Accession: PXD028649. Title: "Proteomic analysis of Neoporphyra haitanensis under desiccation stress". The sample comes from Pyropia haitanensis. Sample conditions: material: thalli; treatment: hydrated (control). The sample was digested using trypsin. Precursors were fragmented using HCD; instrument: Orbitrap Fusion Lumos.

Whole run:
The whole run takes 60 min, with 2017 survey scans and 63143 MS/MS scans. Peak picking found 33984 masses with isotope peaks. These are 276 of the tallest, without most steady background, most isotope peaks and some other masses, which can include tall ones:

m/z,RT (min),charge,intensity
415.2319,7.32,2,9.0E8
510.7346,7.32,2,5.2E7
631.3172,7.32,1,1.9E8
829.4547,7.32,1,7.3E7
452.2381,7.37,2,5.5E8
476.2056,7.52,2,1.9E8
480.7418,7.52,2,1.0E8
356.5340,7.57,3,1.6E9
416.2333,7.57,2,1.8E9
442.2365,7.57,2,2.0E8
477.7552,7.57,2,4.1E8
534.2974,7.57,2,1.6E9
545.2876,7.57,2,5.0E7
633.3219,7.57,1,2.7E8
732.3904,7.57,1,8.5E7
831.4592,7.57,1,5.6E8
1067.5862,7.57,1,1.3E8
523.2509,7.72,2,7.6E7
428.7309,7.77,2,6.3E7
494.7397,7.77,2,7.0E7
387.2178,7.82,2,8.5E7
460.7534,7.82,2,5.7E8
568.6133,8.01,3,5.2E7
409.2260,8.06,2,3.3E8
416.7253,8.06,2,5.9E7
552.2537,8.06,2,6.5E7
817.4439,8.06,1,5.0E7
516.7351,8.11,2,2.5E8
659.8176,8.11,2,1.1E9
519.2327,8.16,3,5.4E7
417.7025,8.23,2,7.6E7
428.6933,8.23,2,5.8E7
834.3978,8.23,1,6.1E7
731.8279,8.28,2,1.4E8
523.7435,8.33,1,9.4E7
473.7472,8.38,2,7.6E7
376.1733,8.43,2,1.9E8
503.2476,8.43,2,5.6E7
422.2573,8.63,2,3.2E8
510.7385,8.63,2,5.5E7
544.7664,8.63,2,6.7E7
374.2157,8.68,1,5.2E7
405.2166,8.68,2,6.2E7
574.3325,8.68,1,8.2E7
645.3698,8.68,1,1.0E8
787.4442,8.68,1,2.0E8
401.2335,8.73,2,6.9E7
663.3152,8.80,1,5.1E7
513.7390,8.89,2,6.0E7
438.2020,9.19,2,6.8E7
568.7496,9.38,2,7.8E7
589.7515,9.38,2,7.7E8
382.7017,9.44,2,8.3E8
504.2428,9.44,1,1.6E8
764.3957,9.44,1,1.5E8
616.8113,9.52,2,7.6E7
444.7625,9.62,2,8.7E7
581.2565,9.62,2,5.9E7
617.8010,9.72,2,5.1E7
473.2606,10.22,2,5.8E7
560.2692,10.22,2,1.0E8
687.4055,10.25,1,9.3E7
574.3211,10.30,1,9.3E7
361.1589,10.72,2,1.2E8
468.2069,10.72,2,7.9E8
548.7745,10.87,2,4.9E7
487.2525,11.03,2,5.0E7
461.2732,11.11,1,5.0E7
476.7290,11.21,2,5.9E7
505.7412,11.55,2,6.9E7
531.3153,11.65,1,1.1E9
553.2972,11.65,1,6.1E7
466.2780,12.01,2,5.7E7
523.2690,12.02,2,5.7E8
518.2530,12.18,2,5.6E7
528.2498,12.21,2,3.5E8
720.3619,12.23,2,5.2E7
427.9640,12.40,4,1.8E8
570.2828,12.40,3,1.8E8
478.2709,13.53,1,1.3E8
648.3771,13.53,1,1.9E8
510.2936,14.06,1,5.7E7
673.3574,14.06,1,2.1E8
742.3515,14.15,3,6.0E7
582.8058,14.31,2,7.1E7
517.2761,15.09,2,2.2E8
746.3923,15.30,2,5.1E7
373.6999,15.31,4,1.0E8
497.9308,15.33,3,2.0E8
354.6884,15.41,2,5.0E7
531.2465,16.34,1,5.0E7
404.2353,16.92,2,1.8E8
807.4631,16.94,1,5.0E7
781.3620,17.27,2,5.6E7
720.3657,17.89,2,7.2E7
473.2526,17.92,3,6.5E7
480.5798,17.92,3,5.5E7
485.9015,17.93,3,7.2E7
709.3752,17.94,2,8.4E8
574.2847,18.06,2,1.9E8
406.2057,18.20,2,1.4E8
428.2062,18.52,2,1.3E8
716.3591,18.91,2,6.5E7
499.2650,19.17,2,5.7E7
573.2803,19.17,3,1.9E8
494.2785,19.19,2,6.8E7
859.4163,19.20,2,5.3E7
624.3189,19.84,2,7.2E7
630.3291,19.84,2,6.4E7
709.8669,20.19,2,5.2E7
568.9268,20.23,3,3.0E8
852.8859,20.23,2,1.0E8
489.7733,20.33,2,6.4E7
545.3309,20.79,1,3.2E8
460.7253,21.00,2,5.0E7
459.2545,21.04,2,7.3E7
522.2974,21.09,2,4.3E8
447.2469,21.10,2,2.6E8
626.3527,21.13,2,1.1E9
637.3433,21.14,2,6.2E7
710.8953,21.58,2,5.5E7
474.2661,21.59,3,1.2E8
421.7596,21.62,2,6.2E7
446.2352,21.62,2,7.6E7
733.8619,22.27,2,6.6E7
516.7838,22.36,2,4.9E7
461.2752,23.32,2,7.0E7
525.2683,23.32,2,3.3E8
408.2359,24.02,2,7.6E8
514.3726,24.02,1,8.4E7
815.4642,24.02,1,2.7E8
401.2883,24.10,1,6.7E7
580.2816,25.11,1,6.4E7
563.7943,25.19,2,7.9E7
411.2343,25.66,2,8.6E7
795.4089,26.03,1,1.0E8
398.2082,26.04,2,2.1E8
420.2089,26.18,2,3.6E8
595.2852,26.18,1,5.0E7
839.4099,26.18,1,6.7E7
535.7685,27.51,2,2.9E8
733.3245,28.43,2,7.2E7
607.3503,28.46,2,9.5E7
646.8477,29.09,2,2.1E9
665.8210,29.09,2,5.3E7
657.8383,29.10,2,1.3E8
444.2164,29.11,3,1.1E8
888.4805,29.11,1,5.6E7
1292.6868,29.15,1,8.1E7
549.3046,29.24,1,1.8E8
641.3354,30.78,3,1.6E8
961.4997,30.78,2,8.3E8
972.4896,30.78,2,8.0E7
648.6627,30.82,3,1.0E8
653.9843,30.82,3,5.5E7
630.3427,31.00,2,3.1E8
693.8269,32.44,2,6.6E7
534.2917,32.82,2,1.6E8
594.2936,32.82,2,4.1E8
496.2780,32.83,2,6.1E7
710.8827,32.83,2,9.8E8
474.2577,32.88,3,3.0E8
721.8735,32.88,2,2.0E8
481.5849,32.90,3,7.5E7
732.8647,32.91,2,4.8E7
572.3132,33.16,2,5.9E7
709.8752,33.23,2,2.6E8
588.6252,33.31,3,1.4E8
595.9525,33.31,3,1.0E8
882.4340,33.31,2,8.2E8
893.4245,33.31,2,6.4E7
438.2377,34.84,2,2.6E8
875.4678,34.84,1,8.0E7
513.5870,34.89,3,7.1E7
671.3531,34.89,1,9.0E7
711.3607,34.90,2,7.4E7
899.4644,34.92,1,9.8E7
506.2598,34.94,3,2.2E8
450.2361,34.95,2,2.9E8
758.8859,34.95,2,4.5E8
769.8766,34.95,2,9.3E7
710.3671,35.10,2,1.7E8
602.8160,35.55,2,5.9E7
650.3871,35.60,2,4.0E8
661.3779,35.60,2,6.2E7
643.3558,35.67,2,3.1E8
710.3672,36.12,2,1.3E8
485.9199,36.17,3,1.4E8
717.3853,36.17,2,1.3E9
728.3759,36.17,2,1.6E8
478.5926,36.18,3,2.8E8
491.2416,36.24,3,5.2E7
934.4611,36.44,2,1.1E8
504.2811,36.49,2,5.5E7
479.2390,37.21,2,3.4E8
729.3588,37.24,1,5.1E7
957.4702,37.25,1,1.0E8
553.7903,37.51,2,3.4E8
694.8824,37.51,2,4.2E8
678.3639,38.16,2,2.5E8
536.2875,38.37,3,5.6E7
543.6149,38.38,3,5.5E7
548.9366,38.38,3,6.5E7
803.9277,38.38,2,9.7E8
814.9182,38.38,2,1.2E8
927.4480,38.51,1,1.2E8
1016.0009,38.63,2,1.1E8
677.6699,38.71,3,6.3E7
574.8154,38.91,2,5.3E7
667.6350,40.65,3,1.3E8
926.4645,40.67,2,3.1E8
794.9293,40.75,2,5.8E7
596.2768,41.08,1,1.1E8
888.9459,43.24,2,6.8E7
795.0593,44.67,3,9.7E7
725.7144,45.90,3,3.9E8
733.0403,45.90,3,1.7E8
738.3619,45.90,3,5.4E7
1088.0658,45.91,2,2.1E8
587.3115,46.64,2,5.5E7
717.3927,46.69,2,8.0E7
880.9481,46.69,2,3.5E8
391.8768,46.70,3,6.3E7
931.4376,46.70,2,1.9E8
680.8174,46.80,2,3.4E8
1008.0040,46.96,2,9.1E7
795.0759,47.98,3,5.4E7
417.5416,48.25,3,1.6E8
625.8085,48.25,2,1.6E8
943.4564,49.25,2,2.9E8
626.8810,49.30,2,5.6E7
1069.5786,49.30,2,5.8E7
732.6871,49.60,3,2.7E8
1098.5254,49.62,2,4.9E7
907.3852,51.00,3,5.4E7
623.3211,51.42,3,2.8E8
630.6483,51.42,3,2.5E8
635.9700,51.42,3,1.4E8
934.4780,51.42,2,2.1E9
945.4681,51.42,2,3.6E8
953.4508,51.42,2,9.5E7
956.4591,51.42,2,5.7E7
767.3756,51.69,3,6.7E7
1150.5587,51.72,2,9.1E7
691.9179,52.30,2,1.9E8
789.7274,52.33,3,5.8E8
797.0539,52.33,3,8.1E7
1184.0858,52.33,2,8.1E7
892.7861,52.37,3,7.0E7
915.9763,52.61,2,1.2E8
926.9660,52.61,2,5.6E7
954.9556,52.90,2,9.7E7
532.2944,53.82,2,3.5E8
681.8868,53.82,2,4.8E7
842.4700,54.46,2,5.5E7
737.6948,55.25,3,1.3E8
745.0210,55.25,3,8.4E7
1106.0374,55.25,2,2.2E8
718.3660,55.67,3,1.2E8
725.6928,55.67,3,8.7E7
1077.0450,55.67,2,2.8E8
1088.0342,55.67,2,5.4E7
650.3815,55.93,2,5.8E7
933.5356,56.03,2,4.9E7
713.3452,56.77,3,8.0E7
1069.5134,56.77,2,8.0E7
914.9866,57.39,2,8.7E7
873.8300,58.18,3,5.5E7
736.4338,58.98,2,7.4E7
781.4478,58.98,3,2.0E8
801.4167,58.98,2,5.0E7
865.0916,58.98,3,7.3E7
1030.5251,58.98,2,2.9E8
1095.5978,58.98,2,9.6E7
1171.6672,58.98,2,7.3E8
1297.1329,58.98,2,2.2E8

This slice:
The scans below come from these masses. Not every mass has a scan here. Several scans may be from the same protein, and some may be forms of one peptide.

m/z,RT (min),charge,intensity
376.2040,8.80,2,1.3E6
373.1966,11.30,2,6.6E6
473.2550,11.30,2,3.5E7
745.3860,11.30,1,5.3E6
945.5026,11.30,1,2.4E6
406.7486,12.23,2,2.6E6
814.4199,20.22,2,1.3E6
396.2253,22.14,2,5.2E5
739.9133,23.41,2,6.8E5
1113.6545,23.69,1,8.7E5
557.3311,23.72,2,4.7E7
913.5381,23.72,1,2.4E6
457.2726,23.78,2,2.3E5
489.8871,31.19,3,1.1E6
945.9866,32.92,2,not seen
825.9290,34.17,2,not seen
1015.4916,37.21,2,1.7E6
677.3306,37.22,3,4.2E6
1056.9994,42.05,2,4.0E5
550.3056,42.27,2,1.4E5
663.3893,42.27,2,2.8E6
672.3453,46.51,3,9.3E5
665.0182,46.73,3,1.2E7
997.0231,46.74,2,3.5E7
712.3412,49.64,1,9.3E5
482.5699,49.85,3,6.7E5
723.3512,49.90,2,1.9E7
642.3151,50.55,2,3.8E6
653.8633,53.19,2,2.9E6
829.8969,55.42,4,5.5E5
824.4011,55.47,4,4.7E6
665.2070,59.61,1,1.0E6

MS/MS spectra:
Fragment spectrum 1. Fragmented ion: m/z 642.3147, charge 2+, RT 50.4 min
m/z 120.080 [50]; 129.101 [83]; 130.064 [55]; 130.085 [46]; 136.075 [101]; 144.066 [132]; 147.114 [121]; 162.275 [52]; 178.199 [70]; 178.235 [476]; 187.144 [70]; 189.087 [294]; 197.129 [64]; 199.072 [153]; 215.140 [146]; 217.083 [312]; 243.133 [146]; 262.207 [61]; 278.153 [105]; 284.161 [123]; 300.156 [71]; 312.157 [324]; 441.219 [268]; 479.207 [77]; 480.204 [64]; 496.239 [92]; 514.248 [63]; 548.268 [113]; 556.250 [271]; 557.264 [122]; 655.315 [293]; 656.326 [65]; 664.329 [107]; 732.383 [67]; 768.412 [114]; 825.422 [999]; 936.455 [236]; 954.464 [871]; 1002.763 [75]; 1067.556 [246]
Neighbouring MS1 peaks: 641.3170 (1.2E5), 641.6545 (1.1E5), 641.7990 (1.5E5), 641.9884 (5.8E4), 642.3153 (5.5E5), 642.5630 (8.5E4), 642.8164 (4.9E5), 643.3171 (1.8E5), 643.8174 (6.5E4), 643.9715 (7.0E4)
Proposed peptide: DTIEGLVDYMK
Probability: 99%
What each peak is: 129.101 (y1-18), 130.085 (y1-17), 136.075 (imm(Y)), 147.114 (y1), 187.144 (internal-TI-28), 189.087 (a2), 197.129 (internal-TI-18), 199.072 (b2-18), 215.140 (internal-TI), 217.083 (b2), 243.133 (internal-IE), 278.153 (y2), 300.156 (internal-IEG), 312.157 (b3-18), 441.219 (y3), 556.250 (y4), 655.315 (y5), 825.422 (y7), 936.455 (y8-18), 954.464 (y8), 1067.556 (y9)

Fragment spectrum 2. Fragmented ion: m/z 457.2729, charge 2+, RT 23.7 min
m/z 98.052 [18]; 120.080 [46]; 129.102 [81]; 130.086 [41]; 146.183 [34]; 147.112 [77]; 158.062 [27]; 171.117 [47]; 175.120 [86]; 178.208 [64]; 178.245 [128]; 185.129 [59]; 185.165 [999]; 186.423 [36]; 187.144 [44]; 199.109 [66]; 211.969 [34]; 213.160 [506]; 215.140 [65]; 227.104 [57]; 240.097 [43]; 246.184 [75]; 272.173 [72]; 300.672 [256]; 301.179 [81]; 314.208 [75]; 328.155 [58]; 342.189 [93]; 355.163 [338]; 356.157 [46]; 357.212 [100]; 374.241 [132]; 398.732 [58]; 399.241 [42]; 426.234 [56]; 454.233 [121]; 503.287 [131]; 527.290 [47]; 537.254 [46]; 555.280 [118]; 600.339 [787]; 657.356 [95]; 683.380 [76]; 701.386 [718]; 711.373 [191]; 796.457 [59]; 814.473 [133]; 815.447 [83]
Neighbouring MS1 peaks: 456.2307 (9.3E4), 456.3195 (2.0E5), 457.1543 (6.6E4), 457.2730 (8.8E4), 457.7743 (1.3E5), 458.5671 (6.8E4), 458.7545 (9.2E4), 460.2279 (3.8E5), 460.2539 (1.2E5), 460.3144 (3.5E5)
Proposed peptide: VLTPEQVK
Probability: 99%
What each peak is: 129.102 (y1-18), 130.086 (y1-17), 147.112 (y1), 185.165 (a2), 187.144 (internal-LT-28), 199.109 (internal-TP), 213.160 (b2), 215.140 (internal-LT), 227.104 (internal-PE), 246.184 (y2), 300.672 (y5^2), 314.208 (b3), 342.189 (y6-18^2), 355.163 (internal-PEQ), 357.212 (y3-17), 374.241 (y3), 398.732 (y7-18^2), 454.233 (internal-PEQV), 503.287 (y4), 600.339 (y5), 683.380 (y6-18), 701.386 (y6), 796.457 (y7-18), 814.473 (y7)

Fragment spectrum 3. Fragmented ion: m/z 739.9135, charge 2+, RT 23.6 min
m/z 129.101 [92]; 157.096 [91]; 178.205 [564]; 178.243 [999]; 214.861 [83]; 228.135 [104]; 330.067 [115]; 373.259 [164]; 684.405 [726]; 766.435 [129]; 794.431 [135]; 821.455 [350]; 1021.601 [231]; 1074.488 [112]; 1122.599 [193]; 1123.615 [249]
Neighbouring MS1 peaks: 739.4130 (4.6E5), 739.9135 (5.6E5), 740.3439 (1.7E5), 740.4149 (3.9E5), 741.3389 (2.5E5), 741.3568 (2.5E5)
Proposed peptide: GVAQTSLHPVDVVR via the M+1 peak
Probability: 90%
What each peak is: 129.101 (a2), 157.096 (b2), 228.135 (b3), 373.259 (y3), 684.405 (y6), 794.431 (b8), 821.455 (y7)

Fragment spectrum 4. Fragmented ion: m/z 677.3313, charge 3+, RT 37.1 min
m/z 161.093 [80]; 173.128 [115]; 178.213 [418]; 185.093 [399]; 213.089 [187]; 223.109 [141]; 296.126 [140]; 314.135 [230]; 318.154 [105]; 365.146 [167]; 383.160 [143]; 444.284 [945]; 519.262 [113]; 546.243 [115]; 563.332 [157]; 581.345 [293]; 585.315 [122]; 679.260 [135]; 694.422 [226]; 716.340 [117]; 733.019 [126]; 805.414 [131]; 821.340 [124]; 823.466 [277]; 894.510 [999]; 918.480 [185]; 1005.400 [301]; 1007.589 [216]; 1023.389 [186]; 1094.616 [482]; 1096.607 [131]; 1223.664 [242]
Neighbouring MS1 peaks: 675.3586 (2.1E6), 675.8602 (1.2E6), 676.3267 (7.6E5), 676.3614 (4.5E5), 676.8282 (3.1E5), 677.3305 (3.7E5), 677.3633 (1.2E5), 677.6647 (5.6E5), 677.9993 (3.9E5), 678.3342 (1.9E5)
Proposed peptide: DPTSYDGAESIAELHPSIK
Probability: 98%
What each peak is: 185.093 (a2), 213.089 (b2), 296.126 (b3-18), 314.135 (b3), 383.160 (b4-18), 444.284 (y4), 563.332 (y5-18), 581.345 (y5), 679.260 (b6), 694.422 (y6), 823.466 (y7), 894.510 (y8), 1007.589 (y9), 1023.389 (b10), 1094.616 (y10), 1223.664 (y11)

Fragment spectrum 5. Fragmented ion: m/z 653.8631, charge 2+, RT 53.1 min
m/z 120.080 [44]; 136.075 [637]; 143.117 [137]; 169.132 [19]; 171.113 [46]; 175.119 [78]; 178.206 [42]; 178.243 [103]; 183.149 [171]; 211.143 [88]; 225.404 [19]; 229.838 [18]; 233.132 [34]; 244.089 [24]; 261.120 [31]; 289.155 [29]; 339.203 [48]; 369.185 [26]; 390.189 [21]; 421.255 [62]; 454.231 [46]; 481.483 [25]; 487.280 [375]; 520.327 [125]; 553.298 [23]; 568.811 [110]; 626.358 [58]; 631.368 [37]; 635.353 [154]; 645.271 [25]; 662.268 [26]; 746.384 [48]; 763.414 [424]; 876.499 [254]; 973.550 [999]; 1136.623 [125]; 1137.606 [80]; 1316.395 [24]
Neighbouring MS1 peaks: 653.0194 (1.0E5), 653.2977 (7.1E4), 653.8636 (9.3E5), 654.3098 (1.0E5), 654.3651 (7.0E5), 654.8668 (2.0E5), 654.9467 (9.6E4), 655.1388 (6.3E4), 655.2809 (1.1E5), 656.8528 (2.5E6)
Proposed peptide: GIYPLQDVFVR
Probability: 99%
What each peak is: 120.080 (imm(F)), 136.075 (imm(Y)), 143.117 (a2), 171.113 (b2), 175.119 (y1), 183.149 (internal-PL-28), 211.143 (internal-PL), 339.203 (internal-PLQ), 421.255 (y3), 454.231 (internal-PLQD), 487.280 (y8^2), 520.327 (y4), 553.298 (internal-PLQDV), 568.811 (y9^2), 635.353 (y5), 746.384 (y6-17), 763.414 (y6), 876.499 (y7), 973.550 (y8), 1136.623 (y9)

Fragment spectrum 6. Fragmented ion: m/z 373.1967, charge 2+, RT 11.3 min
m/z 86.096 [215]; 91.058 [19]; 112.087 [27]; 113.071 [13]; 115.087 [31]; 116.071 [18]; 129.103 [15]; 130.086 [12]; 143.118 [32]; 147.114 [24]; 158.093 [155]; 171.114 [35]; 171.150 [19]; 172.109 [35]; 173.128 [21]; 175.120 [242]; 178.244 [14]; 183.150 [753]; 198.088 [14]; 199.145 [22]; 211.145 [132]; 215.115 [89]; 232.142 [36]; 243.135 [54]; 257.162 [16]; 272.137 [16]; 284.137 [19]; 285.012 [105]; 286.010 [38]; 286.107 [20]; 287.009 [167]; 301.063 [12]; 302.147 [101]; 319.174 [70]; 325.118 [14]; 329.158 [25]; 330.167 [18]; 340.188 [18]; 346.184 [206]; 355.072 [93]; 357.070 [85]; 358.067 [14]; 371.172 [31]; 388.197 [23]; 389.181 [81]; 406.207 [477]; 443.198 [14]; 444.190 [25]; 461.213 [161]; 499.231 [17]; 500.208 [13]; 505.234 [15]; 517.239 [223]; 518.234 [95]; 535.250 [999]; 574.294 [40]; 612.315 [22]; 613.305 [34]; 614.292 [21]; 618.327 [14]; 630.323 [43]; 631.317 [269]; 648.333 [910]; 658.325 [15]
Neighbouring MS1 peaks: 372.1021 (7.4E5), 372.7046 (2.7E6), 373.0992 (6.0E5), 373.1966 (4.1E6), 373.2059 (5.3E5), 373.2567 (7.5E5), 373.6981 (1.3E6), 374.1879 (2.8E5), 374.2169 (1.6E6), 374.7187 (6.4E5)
Proposed peptide: PLESSGR
Probability: 99%
What each peak is: 86.096 (imm(L/I)), 112.087 (imm(R-17)), 158.093 (y1-17), 175.120 (y1), 183.150 (a2), 211.145 (b2), 215.115 (y2-17), 232.142 (y2), 243.135 (internal-LE), 302.147 (y3-17), 319.174 (y3), 330.167 (internal-LES), 340.188 (b3), 388.197 (y4-18), 389.181 (y4-17), 406.207 (y4), 517.239 (y5-18), 535.250 (y5), 630.323 (y6-18), 648.333 (y6)

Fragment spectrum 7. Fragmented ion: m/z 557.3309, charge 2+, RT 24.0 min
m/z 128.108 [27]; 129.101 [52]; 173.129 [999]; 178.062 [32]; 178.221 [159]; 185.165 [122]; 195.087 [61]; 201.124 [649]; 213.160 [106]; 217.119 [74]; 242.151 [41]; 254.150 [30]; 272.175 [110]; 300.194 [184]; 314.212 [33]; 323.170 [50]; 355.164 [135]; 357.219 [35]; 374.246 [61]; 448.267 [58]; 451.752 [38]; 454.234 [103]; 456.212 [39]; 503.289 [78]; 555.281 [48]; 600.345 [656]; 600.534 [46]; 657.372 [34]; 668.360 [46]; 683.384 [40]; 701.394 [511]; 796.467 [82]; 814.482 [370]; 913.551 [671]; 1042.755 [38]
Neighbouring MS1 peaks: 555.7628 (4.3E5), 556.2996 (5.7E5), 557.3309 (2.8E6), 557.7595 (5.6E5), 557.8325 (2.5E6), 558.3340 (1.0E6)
Against scan 2, this peptide measures about 200.12 Da heavier. Shared peaks include scan 2's y3, y4, y5, y6 and y7.
Proposed peptide: TVVLTPEQVK
Probability: 99%
What each peak is: 173.129 (a2), 201.124 (b2), 300.194 (b3), 314.212 (internal-VLT), 355.164 (internal-PEQ), 357.219 (y3-17), 374.246 (y3), 454.234 (internal-PEQV), 503.289 (y4), 600.345 (y5), 683.384 (y6-18), 701.394 (y6), 796.467 (y7-18), 814.482 (y7), 913.551 (y8)

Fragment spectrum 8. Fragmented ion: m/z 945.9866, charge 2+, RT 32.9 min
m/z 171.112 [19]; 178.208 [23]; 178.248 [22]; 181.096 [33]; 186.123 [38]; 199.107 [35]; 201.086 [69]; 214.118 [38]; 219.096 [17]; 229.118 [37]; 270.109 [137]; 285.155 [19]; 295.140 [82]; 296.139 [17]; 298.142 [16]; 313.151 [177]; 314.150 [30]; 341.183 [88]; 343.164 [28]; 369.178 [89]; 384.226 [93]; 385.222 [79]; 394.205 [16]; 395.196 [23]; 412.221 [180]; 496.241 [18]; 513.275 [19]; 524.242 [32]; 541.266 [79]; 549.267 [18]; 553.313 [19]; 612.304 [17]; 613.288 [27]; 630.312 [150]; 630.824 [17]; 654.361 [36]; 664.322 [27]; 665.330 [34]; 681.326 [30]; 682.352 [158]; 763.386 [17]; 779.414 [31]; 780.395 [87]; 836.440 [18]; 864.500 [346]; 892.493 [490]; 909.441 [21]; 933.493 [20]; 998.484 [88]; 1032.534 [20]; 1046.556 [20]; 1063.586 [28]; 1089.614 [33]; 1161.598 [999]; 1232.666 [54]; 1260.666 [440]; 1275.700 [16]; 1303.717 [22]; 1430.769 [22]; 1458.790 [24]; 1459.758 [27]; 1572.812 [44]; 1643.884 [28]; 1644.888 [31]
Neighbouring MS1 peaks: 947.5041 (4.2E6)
Proposed peptide: VERPAEPIPGDVPTNVEA via the M+1 peak
Probability: 99%
What each peak is: 171.112 (internal-PT-28), 181.096 (internal-PT-18), 186.123 (internal-NV-28), 199.107 (internal-PT), 201.086 (y2-18), 214.118 (internal-NV), 219.096 (y2), 229.118 (b2), 270.109 (internal-PGD), 295.140 (internal-PTN-18), 298.142 (internal-PAE), 313.151 (internal-PTN), 343.164 (internal-NVE), 369.178 (internal-PGDV), 385.222 (b3), 395.196 (internal-PAEP), 412.221 (internal-VPTN), 541.266 (internal-PTNVE), 553.313 (b5), 612.304 (y6-18), 613.288 (y6-17), 630.312 (y6), 654.361 (a6), 665.330 (b6-17), 682.352 (b6), 779.414 (b7), 836.440 (b16^2), 864.500 (a8), 892.493 (b8), 998.484 (y10), 1046.556 (b10), 1161.598 (b11), 1232.666 (a12), 1260.666 (b12), 1430.769 (a14), 1458.790 (b14), 1572.812 (b15)

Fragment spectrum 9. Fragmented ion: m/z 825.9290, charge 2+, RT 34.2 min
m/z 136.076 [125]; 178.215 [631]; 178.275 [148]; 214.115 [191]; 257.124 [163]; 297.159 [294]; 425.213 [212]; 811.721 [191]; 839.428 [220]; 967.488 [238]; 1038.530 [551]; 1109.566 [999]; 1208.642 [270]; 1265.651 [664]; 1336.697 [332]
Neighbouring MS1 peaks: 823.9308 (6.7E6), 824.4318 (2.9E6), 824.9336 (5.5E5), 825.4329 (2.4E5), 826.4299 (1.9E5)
Proposed peptide: AAATAGVAAQTLSFSER
Probability: 99%
What each peak is: 214.115 (b3), 297.159 (b4-18), 425.213 (b6-18), 839.428 (y7), 967.488 (y8), 1038.530 (y9), 1109.566 (y10), 1208.642 (y11), 1265.651 (y12), 1336.697 (y13)

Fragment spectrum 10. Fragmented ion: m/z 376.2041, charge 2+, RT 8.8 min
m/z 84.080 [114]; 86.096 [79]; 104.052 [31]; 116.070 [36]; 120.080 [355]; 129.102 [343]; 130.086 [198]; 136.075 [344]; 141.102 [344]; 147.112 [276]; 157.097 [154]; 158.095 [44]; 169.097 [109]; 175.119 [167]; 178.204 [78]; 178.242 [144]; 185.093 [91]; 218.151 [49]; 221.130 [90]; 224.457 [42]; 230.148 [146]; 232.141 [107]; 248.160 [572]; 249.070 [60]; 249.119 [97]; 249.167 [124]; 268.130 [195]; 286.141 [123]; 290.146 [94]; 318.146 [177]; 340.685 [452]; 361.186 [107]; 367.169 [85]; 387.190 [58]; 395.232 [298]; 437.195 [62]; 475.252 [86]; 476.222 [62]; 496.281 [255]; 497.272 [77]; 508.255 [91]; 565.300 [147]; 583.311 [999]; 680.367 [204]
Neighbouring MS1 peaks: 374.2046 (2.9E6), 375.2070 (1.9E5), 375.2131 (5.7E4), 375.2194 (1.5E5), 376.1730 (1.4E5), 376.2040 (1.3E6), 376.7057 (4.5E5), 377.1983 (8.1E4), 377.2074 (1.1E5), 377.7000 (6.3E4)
Proposed peptide: APSTFTK
Probability: 99%
What each peak is: 84.080 (imm(K-17)), 120.080 (imm(F)), 129.102 (y1-18), 130.086 (y1-17), 141.102 (a2), 147.112 (y1), 157.097 (internal-PS-28), 169.097 (b2), 185.093 (internal-PS), 230.148 (y2-18), 248.160 (y2), 268.130 (internal-PST-18), 286.141 (internal-PST), 340.685 (y6^2), 395.232 (y3), 496.281 (y4), 565.300 (y5-18), 583.311 (y5), 680.367 (y6)

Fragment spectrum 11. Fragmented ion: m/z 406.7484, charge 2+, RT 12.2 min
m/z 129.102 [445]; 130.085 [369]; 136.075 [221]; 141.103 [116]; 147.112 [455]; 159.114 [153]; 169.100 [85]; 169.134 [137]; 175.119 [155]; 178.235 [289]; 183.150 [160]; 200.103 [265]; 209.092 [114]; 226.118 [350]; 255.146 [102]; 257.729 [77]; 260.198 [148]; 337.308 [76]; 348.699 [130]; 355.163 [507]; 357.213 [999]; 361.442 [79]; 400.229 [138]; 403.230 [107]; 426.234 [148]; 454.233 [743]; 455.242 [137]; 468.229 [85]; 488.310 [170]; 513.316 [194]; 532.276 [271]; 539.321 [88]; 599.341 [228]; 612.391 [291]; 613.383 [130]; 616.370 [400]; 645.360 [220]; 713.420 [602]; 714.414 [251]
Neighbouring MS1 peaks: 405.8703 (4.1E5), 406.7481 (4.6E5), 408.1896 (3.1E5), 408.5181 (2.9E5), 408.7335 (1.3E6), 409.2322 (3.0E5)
Proposed peptide: VPQEVIK
Probability: 99%
What each peak is: 129.102 (y1-18), 130.085 (y1-17), 147.112 (y1), 169.134 (a2), 226.118 (internal-PQ), 260.198 (y2), 348.699 (y6-17^2), 355.163 (internal-PQE), 357.213 (y6^2), 426.234 (a4), 454.233 (b4), 488.310 (y4), 599.341 (y5-17), 616.370 (y5), 713.420 (y6)

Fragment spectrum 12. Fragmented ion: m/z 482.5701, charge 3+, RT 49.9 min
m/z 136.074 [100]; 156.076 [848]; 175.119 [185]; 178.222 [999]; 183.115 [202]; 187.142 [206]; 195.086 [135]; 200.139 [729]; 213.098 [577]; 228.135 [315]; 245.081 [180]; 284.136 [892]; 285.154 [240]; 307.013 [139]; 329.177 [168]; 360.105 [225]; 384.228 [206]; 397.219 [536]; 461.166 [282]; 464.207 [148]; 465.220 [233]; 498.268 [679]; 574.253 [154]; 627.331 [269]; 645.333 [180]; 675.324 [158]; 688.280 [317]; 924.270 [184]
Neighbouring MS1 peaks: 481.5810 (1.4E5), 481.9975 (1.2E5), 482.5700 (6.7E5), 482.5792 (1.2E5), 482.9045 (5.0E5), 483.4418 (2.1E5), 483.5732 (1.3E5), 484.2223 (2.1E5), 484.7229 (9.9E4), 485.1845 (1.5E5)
Proposed peptide: NLTDEDLFTIAGH
Probability: 99%
What each peak is: 156.076 (y1), 195.086 (y2-18), 200.139 (a2), 213.098 (y2), 228.135 (b2), 284.136 (y3), 329.177 (b3), 360.105 (internal-DED), 397.219 (y4), 498.268 (y5), 627.331 (y6-18), 645.333 (y6), 688.280 (b6)

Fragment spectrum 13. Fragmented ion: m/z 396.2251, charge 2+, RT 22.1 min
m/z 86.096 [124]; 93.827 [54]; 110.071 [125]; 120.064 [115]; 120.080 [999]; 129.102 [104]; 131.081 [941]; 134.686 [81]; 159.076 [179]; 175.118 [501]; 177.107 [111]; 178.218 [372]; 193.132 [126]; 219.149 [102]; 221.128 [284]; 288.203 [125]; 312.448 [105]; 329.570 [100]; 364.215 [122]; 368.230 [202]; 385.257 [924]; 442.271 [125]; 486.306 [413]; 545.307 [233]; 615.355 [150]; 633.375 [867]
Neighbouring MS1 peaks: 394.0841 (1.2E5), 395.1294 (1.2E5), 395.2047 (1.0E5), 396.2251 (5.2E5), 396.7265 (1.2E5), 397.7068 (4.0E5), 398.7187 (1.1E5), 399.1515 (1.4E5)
Proposed peptide: SAFTPLR
Probability: 98%
What each peak is: 86.096 (imm(L/I)), 120.080 (imm(F)), 131.081 (a2), 159.076 (b2), 175.118 (y1), 288.203 (y2), 368.230 (y3-17), 385.257 (y3), 486.306 (y4), 615.355 (y5-18), 633.375 (y5)

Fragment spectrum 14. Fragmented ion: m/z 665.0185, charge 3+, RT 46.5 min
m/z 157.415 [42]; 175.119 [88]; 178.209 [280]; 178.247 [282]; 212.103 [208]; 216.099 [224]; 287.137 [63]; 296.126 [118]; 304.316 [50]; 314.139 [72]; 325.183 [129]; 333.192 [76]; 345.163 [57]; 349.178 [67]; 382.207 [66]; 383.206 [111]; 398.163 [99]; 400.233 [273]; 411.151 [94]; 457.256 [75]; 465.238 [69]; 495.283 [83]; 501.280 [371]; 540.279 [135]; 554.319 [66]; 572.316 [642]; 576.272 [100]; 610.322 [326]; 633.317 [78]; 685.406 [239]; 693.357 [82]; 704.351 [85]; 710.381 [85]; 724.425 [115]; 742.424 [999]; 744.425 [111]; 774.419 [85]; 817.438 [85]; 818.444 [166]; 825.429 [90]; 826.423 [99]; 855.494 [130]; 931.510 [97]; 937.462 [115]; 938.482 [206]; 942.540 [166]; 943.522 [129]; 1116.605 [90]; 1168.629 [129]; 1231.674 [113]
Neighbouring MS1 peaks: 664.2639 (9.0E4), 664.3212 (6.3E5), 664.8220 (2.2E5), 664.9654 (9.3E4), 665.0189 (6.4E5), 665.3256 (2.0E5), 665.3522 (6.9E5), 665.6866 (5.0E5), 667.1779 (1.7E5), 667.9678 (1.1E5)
Proposed peptide: TNPNIGLDPESLGLATPQR
Probability: 99%
What each peak is: 175.119 (y1), 212.103 (internal-NP), 216.099 (b2), 296.126 (b3-17), 382.207 (internal-PNIG), 383.206 (y3-17), 400.233 (y3), 501.280 (y4), 540.279 (b5), 572.316 (y5), 610.322 (internal-PNIGLD), 685.406 (y6), 693.357 (b7-17), 710.381 (b7), 742.424 (y7), 942.540 (y9), 1168.629 (y11)

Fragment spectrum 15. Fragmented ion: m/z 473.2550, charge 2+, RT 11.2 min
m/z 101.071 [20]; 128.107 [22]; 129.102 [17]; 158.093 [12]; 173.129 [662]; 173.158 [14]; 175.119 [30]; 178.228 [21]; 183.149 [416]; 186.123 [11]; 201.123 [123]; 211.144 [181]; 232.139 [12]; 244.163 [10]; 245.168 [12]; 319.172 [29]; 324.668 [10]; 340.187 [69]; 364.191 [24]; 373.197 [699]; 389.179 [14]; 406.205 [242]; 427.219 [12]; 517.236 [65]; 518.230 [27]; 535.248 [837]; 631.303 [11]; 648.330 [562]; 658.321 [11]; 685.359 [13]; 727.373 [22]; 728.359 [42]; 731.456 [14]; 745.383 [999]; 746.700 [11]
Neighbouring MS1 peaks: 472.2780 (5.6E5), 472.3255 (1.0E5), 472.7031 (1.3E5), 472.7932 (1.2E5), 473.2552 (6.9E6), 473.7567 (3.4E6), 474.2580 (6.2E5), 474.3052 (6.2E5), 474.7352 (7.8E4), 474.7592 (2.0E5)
Relative to scan 6, this peptide measures about 200.12 Da heavier. The two peak together, so the shorter may have broken off the longer in the ion source. The peaks in common include scan 6's y1, y2, y3, y4, y5 and y6.
Proposed peptide: TVPLESSGR
Probability: 99%
What each peak is: 158.093 (y1-17), 173.129 (a2), 175.119 (y1), 183.149 (internal-PL-28), 201.123 (b2), 211.144 (internal-PL), 232.139 (y2), 319.172 (y3), 324.668 (y6^2), 340.187 (internal-PLE), 364.191 (y7-18^2), 373.197 (y7^2), 389.179 (y4-17), 406.205 (y4), 427.219 (internal-PLES), 517.236 (y5-18), 535.248 (y5), 631.303 (y6-17), 648.330 (y6), 727.373 (y7-18), 728.359 (y7-17), 745.383 (y7)

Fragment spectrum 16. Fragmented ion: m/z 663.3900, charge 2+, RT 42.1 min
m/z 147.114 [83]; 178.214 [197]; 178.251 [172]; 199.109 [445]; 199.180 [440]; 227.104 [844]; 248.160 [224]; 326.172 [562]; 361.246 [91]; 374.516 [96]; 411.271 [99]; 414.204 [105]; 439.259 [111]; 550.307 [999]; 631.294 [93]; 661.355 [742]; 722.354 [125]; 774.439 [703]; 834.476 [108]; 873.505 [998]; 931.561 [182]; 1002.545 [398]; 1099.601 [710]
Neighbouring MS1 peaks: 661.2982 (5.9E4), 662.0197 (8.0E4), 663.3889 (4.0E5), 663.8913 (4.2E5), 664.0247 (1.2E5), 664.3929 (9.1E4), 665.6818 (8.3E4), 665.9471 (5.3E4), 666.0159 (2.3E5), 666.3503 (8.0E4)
Proposed peptide: LIPEVIGNEITK
Probability: 99%
What each peak is: 147.114 (y1), 199.109 (internal-PE-28), 199.180 (a2), 227.104 (internal-PE), 248.160 (y2), 326.172 (internal-PEV), 361.246 (y3), 439.259 (internal-IPEV), 550.307 (y10^2), 661.355 (y6), 774.439 (y7), 873.505 (y8), 1002.545 (y9), 1099.601 (y10)

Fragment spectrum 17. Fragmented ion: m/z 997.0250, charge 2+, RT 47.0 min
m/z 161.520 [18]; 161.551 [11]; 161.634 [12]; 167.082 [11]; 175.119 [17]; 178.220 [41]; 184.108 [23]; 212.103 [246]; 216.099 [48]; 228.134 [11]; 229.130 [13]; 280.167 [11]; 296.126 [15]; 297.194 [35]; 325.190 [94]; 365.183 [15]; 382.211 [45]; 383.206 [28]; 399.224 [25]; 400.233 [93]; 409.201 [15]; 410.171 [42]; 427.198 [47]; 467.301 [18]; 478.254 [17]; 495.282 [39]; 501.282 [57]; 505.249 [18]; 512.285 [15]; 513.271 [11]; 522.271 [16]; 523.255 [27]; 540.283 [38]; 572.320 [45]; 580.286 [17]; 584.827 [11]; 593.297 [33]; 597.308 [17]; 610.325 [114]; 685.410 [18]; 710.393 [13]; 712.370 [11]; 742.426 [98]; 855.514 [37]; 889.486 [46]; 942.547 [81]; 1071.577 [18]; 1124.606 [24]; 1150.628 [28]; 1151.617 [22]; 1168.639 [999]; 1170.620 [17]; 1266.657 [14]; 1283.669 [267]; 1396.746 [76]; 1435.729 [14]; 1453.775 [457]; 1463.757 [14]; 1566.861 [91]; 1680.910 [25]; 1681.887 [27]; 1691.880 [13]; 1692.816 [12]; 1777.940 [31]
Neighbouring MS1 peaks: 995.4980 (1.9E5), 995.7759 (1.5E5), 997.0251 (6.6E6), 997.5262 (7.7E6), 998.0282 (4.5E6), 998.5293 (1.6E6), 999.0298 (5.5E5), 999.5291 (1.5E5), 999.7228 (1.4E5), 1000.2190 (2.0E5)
The same neutral mass as scan 14, in a different charge state and at about the same time. Shared peaks include that scan's y1, y3, y4, y5, y6, y7, y9 and y11.
Proposed peptide: TNPNIGLDPESLGLATPQR
Probability: 99%
What each peak is: 175.119 (y1), 184.108 (internal-NP-28), 212.103 (internal-NP), 216.099 (b2), 228.134 (internal-NI), 296.126 (b3-17), 325.190 (internal-PNI), 382.211 (internal-PNIG), 383.206 (y3-17), 399.224 (internal-IGLD), 400.233 (y3), 410.171 (b4-17), 427.198 (b4), 501.282 (y4), 512.285 (a5), 522.271 (b5-18), 523.255 (b5-17), 540.283 (b5), 572.320 (y5), 580.286 (b6-17), 584.827 (y11^2), 597.308 (b6), 610.325 (internal-PNIGLD), 685.410 (y6), 710.393 (b7), 742.426 (y7), 855.514 (y8), 889.486 (y17^2), 942.547 (y9), 1071.577 (y10), 1150.628 (y11-18), 1151.617 (y11-17), 1168.639 (y11), 1266.657 (y12-17), 1283.669 (y12), 1396.746 (y13), 1453.775 (y14), 1566.861 (y15), 1680.910 (y16), 1777.940 (y17)

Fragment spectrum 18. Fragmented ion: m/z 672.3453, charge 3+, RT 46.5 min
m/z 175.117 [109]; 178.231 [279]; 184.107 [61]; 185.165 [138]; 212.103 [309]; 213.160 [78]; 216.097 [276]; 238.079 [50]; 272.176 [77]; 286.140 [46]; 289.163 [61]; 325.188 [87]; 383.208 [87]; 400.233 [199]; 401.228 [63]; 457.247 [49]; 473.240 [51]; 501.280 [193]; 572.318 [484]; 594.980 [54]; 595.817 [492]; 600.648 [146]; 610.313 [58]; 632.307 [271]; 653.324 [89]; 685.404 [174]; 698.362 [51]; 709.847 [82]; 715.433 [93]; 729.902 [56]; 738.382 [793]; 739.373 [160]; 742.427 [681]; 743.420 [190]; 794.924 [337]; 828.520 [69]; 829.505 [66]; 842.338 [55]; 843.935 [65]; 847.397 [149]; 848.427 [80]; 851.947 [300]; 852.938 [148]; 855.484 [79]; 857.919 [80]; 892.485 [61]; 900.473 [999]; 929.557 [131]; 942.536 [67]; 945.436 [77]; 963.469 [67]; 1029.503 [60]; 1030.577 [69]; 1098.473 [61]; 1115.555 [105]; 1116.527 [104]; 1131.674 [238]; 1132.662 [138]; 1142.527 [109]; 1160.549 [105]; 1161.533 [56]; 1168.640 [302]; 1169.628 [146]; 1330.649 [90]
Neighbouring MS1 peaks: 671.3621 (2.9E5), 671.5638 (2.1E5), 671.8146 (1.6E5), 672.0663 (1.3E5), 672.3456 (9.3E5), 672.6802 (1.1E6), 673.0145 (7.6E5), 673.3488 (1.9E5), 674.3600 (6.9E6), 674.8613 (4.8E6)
Against scan 17, this peptide measures about 21.98 Da heavier. Shared peaks include that scan's y1, y3, y4, y5, y6, y7, y9 and y11. Moved by the same mass, divided by the ion's charge: scan 17's y17^2 to 900.473.
Proposed peptide: TNPNIGLDPESLGLATPQR + a sodium ion in place of a proton (+21.982 Da) (site open)
Probability: 90%
What each peak is: 175.117 (y1), 184.107 (internal-NP-28), 212.103 (internal-NP), 216.097 (b2), 325.188 (internal-PNI), 383.208 (y3-17), 400.233 (y3), 501.280 (y4), 572.318 (y5), 600.648 (y17^3), 632.307 (internal-PNIGLD(na)), 653.324 (y12^2), 685.404 (y6), 738.382 (y14^2), 742.427 (y7), 794.924 (y15^2), 847.397 (b8), 851.947 (y16^2), 900.473 (y17^2), 942.536 (y9), 1142.527 (b11-18), 1168.640 (y11)

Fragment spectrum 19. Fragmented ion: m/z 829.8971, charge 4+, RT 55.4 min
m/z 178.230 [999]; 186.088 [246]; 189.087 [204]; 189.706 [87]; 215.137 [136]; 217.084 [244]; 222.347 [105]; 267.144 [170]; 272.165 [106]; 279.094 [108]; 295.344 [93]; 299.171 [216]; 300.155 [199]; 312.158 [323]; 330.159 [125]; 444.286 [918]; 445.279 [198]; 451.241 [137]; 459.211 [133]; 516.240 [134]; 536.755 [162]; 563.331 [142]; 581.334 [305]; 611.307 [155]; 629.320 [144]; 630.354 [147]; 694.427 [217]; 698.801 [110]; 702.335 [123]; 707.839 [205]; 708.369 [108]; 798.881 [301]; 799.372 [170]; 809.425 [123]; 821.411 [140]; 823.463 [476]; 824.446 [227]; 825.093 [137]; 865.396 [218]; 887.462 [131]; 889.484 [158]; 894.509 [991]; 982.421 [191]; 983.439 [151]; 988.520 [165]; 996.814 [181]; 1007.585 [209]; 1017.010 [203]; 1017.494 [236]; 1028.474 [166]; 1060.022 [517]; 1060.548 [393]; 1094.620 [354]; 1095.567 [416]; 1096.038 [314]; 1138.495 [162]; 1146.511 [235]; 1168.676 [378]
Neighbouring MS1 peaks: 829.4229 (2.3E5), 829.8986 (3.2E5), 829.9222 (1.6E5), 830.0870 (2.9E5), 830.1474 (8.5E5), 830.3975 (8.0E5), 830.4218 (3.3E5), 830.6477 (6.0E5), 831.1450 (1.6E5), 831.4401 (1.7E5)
Proposed peptide: DTIEGLVDYMKDPTSYDGAESIAELHPSIK with a sodium ion in place of a proton (+21.982 Da); the site is not settled
Probability: 40%
What each peak is: 189.087 (a2), 217.084 (b2), 300.155 (internal-IEG), 312.158 (b3-18), 444.286 (y4), 451.241 (y13^3), 459.211 (b4), 516.240 (b5), 563.331 (y5-18), 581.334 (y5), 611.307 (b6-18), 629.320 (b6), 694.427 (y6), 823.463 (y7), 865.396 (b8), 894.509 (y8), 983.439 (b17^2), 1007.585 (y9), 1028.474 (b9), 1094.620 (y10), 1146.511 (b21-18^2)

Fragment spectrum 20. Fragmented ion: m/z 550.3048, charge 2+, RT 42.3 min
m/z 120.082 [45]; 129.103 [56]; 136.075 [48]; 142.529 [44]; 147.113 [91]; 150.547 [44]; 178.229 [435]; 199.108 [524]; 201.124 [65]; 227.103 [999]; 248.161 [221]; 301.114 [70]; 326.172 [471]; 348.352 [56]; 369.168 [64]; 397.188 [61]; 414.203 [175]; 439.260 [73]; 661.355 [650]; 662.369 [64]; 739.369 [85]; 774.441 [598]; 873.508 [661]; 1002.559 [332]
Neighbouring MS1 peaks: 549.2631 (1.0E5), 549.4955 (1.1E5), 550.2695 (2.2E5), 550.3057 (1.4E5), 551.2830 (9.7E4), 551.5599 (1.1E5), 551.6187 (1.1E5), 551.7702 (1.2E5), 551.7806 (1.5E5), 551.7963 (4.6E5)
Relative to scan 16, the neutral mass is about 226.17 Da lighter. The two peak together, so the shorter may have broken off the longer in the ion source. The peaks in common include scan 16's y1, y2, y6, y7, y8 and y9.
Proposed peptide: PEVIGNEITK
Probability: 99%
What each peak is: 129.103 (y1-18), 147.113 (y1), 199.108 (a2), 227.103 (b2), 248.161 (y2), 301.114 (internal-GNE), 326.172 (b3), 414.203 (internal-IGNE), 439.260 (b4), 661.355 (y6), 739.369 (b7), 774.441 (y7), 873.508 (y8), 1002.559 (y9)

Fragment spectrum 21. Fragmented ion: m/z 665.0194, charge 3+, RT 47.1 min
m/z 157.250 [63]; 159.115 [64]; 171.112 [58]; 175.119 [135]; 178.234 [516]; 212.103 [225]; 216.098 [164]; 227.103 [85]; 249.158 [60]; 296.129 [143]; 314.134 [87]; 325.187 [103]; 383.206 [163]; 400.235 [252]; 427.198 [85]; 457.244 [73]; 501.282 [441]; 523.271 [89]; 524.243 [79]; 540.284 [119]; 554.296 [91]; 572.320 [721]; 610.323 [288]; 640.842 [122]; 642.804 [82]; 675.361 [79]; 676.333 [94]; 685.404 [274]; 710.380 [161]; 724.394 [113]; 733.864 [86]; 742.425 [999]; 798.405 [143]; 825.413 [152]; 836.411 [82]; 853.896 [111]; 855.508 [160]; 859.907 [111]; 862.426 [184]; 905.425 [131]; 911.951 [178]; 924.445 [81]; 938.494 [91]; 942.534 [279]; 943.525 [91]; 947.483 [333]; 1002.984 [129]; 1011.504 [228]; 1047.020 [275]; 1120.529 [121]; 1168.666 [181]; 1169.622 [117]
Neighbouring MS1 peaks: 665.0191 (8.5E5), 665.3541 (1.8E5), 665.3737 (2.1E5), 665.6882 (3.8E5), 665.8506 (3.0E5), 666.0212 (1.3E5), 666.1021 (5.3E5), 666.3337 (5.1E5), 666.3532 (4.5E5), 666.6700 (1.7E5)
The same neutral mass as scan 17, at another charge and at about the same time. Shared peaks include scan 17's y1, y3, y4, y5, y6, y7, y8 and y9.
Proposed peptide: TNPNIGLDPESLGLATPQR
Probability: 99%
What each peak is: 171.112 (internal-IG), 175.119 (y1), 212.103 (internal-NP), 216.098 (b2), 227.103 (internal-PE), 296.129 (b3-17), 314.134 (internal-PES), 325.187 (internal-PNI), 383.206 (y3-17), 400.235 (y3), 427.198 (b4), 501.282 (y4), 540.284 (b5), 554.296 (y5-18), 572.320 (y5), 610.323 (internal-PNIGLD), 685.404 (y6), 710.380 (b7), 742.425 (y7), 825.413 (b8), 855.508 (y8), 905.425 (b9-17), 942.534 (y9), 1120.529 (b11-18)

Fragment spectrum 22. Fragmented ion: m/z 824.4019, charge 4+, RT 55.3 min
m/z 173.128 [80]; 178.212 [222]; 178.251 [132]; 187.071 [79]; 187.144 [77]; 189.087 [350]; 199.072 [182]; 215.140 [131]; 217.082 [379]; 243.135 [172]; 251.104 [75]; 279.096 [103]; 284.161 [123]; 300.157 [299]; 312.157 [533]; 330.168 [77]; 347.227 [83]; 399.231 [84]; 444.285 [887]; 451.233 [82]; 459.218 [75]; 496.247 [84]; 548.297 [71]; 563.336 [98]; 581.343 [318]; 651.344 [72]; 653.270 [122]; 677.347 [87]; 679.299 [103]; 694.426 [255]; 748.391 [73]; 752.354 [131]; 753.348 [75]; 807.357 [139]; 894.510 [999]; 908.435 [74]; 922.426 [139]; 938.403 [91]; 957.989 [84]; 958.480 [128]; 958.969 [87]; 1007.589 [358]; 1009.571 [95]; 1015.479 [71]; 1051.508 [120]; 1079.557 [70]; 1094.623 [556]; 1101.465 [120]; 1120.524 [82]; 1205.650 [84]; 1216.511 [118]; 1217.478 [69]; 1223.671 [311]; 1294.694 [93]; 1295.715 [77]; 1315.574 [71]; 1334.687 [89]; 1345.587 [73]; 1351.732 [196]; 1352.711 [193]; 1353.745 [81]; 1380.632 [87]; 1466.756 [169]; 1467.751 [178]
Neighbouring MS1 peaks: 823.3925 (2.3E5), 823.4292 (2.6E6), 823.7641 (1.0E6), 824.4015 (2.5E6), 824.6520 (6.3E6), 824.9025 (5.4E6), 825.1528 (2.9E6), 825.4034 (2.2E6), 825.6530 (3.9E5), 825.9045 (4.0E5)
Against scan 4, this peptide measures about 1264.61 Da heavier. The peaks in common include that scan's y4, y5, y6, y8, y9, y10 and y11.
Proposed peptide: DTIEGLVDYMKDPTSYDGAESIAELHPSIK
Probability: 99%
What each peak is: 187.071 (internal-EG), 187.144 (internal-TI-28), 189.087 (a2), 199.072 (b2-18), 215.140 (internal-TI), 217.082 (b2), 243.135 (internal-IE), 251.104 (internal-SY), 279.096 (internal-DY), 300.157 (internal-IEG), 312.157 (b3-18), 330.168 (b3), 347.227 (y3), 444.285 (y4), 451.233 (internal-AELH), 563.336 (y5-18), 581.343 (y5), 694.426 (y6), 894.510 (y8), 957.989 (y18^2), 1007.589 (y9), 1015.479 (y19^2), 1079.557 (y20^2), 1094.623 (y10), 1205.650 (y11-18), 1223.671 (y11), 1294.694 (y12), 1334.687 (y13-17), 1351.732 (y13), 1380.632 (b12), 1466.756 (y14), 1467.751 (y14 isotope)

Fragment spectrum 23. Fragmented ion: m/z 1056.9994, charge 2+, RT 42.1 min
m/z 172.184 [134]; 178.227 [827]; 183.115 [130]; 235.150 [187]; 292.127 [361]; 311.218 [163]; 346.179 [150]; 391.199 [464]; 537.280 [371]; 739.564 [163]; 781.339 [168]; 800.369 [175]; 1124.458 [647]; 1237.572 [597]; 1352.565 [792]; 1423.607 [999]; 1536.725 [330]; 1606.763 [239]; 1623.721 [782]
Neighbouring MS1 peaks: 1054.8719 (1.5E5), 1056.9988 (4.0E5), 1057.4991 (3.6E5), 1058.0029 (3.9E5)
Proposed peptide: VYQVSLADLNNDEDQAYR
Probability: 90%
What each peak is: 292.127 (internal-YQ), 391.199 (b3), 537.280 (y4), 781.339 (y6), 1124.458 (y9), 1352.565 (y11), 1423.607 (y12), 1623.721 (y14)

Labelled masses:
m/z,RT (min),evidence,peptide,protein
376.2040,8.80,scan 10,APSTFTK,Uncharacterized protein (A0ACC3BW64)
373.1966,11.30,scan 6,PLESSGR,psbV
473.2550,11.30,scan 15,TVPLESSGR,psbV
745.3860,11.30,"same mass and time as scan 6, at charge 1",PLESSGR,psbV
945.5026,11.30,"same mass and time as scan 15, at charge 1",TVPLESSGR,psbV
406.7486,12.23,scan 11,VPQEVIK,Uncharacterized protein (A0ACC3BMW6)
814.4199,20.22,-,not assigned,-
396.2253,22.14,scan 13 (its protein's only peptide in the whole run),SAFTPLR,Uncharacterized protein (A0ACC3BMB4) (rests on one peptide)
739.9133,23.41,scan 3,GVAQTSLHPVDVVR via the M+1 peak,Uncharacterized protein (A0ACC3BMW6)
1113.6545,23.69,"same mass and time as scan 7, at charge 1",TVVLTPEQVK,a variant or close relative of psbV
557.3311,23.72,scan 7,TVVLTPEQVK,a variant or close relative of psbV
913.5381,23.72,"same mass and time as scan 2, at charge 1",VLTPEQVK,a variant or close relative of psbV
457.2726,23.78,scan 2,VLTPEQVK,a variant or close relative of psbV
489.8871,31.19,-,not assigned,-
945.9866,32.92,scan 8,VERPAEPIPGDVPTNVEA via the M+1 peak,Uncharacterized protein (A0ACC3BW64)
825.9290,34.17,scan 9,AAATAGVAAQTLSFSER,Uncharacterized protein (A0ACC3BMW6)
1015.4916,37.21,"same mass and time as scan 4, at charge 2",DPTSYDGAESIAELHPSIK,psbV
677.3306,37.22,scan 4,DPTSYDGAESIAELHPSIK,psbV
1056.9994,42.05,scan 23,VYQVSLADLNNDEDQAYR,Uncharacterized protein (A0ACC3BW64)
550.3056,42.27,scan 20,PEVIGNEITK,Uncharacterized protein (A0ACC3BW64)
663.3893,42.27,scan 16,LIPEVIGNEITK,Uncharacterized protein (A0ACC3BW64)
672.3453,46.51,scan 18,TNPNIGLDPESLGLATPQR with a sodium ion in place of a proton (+21.982 Da); the site is not settled,psbV
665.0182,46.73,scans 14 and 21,TNPNIGLDPESLGLATPQR,psbV
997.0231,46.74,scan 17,TNPNIGLDPESLGLATPQR,psbV
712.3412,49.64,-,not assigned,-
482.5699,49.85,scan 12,NLTDEDLFTIAGH,psbV
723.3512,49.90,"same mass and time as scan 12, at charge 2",NLTDEDLFTIAGH,psbV
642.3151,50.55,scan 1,DTIEGLVDYMK,psbV
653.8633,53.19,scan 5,GIYPLQDVFVR,Uncharacterized protein (A0ACC3BW64)
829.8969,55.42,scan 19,DTIEGLVDYMKDPTSYDGAESIAELHPSIK with a sodium ion in place of a proton (+21.982 Da) (unlocalised) (only a guess),"psbV, if the peptide is right"
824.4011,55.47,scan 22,DTIEGLVDYMKDPTSYDGAESIAELHPSIK,psbV
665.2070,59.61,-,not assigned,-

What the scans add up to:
- Scans 1, 2, 4, 6, 7, 12, 14, 15, 17, 18, 21 and 22: 9 peptides of Photosystem II extrinsic protein V (psbV, Q8WKF2, Pyropia yezoensis) or of its close relatives. Scan 19 may belong here too.
- Scans 3, 9 and 11: 3 peptides of Uncharacterized protein (I4F81_001431, A0ACC3BMW6, Pyropia yezoensis). These scans cover residues 39-55, 64-77 and 153-159 of its 368 residues.
- Scans 5, 8, 10, 16, 20 and 23: 6 peptides of Uncharacterized protein (I4F81_004530, A0ACC3BW64, Pyropia yezoensis). These scans cover residues 14-20, 45-62, 168-179, 183-193 and 226-243 of its 243 residues.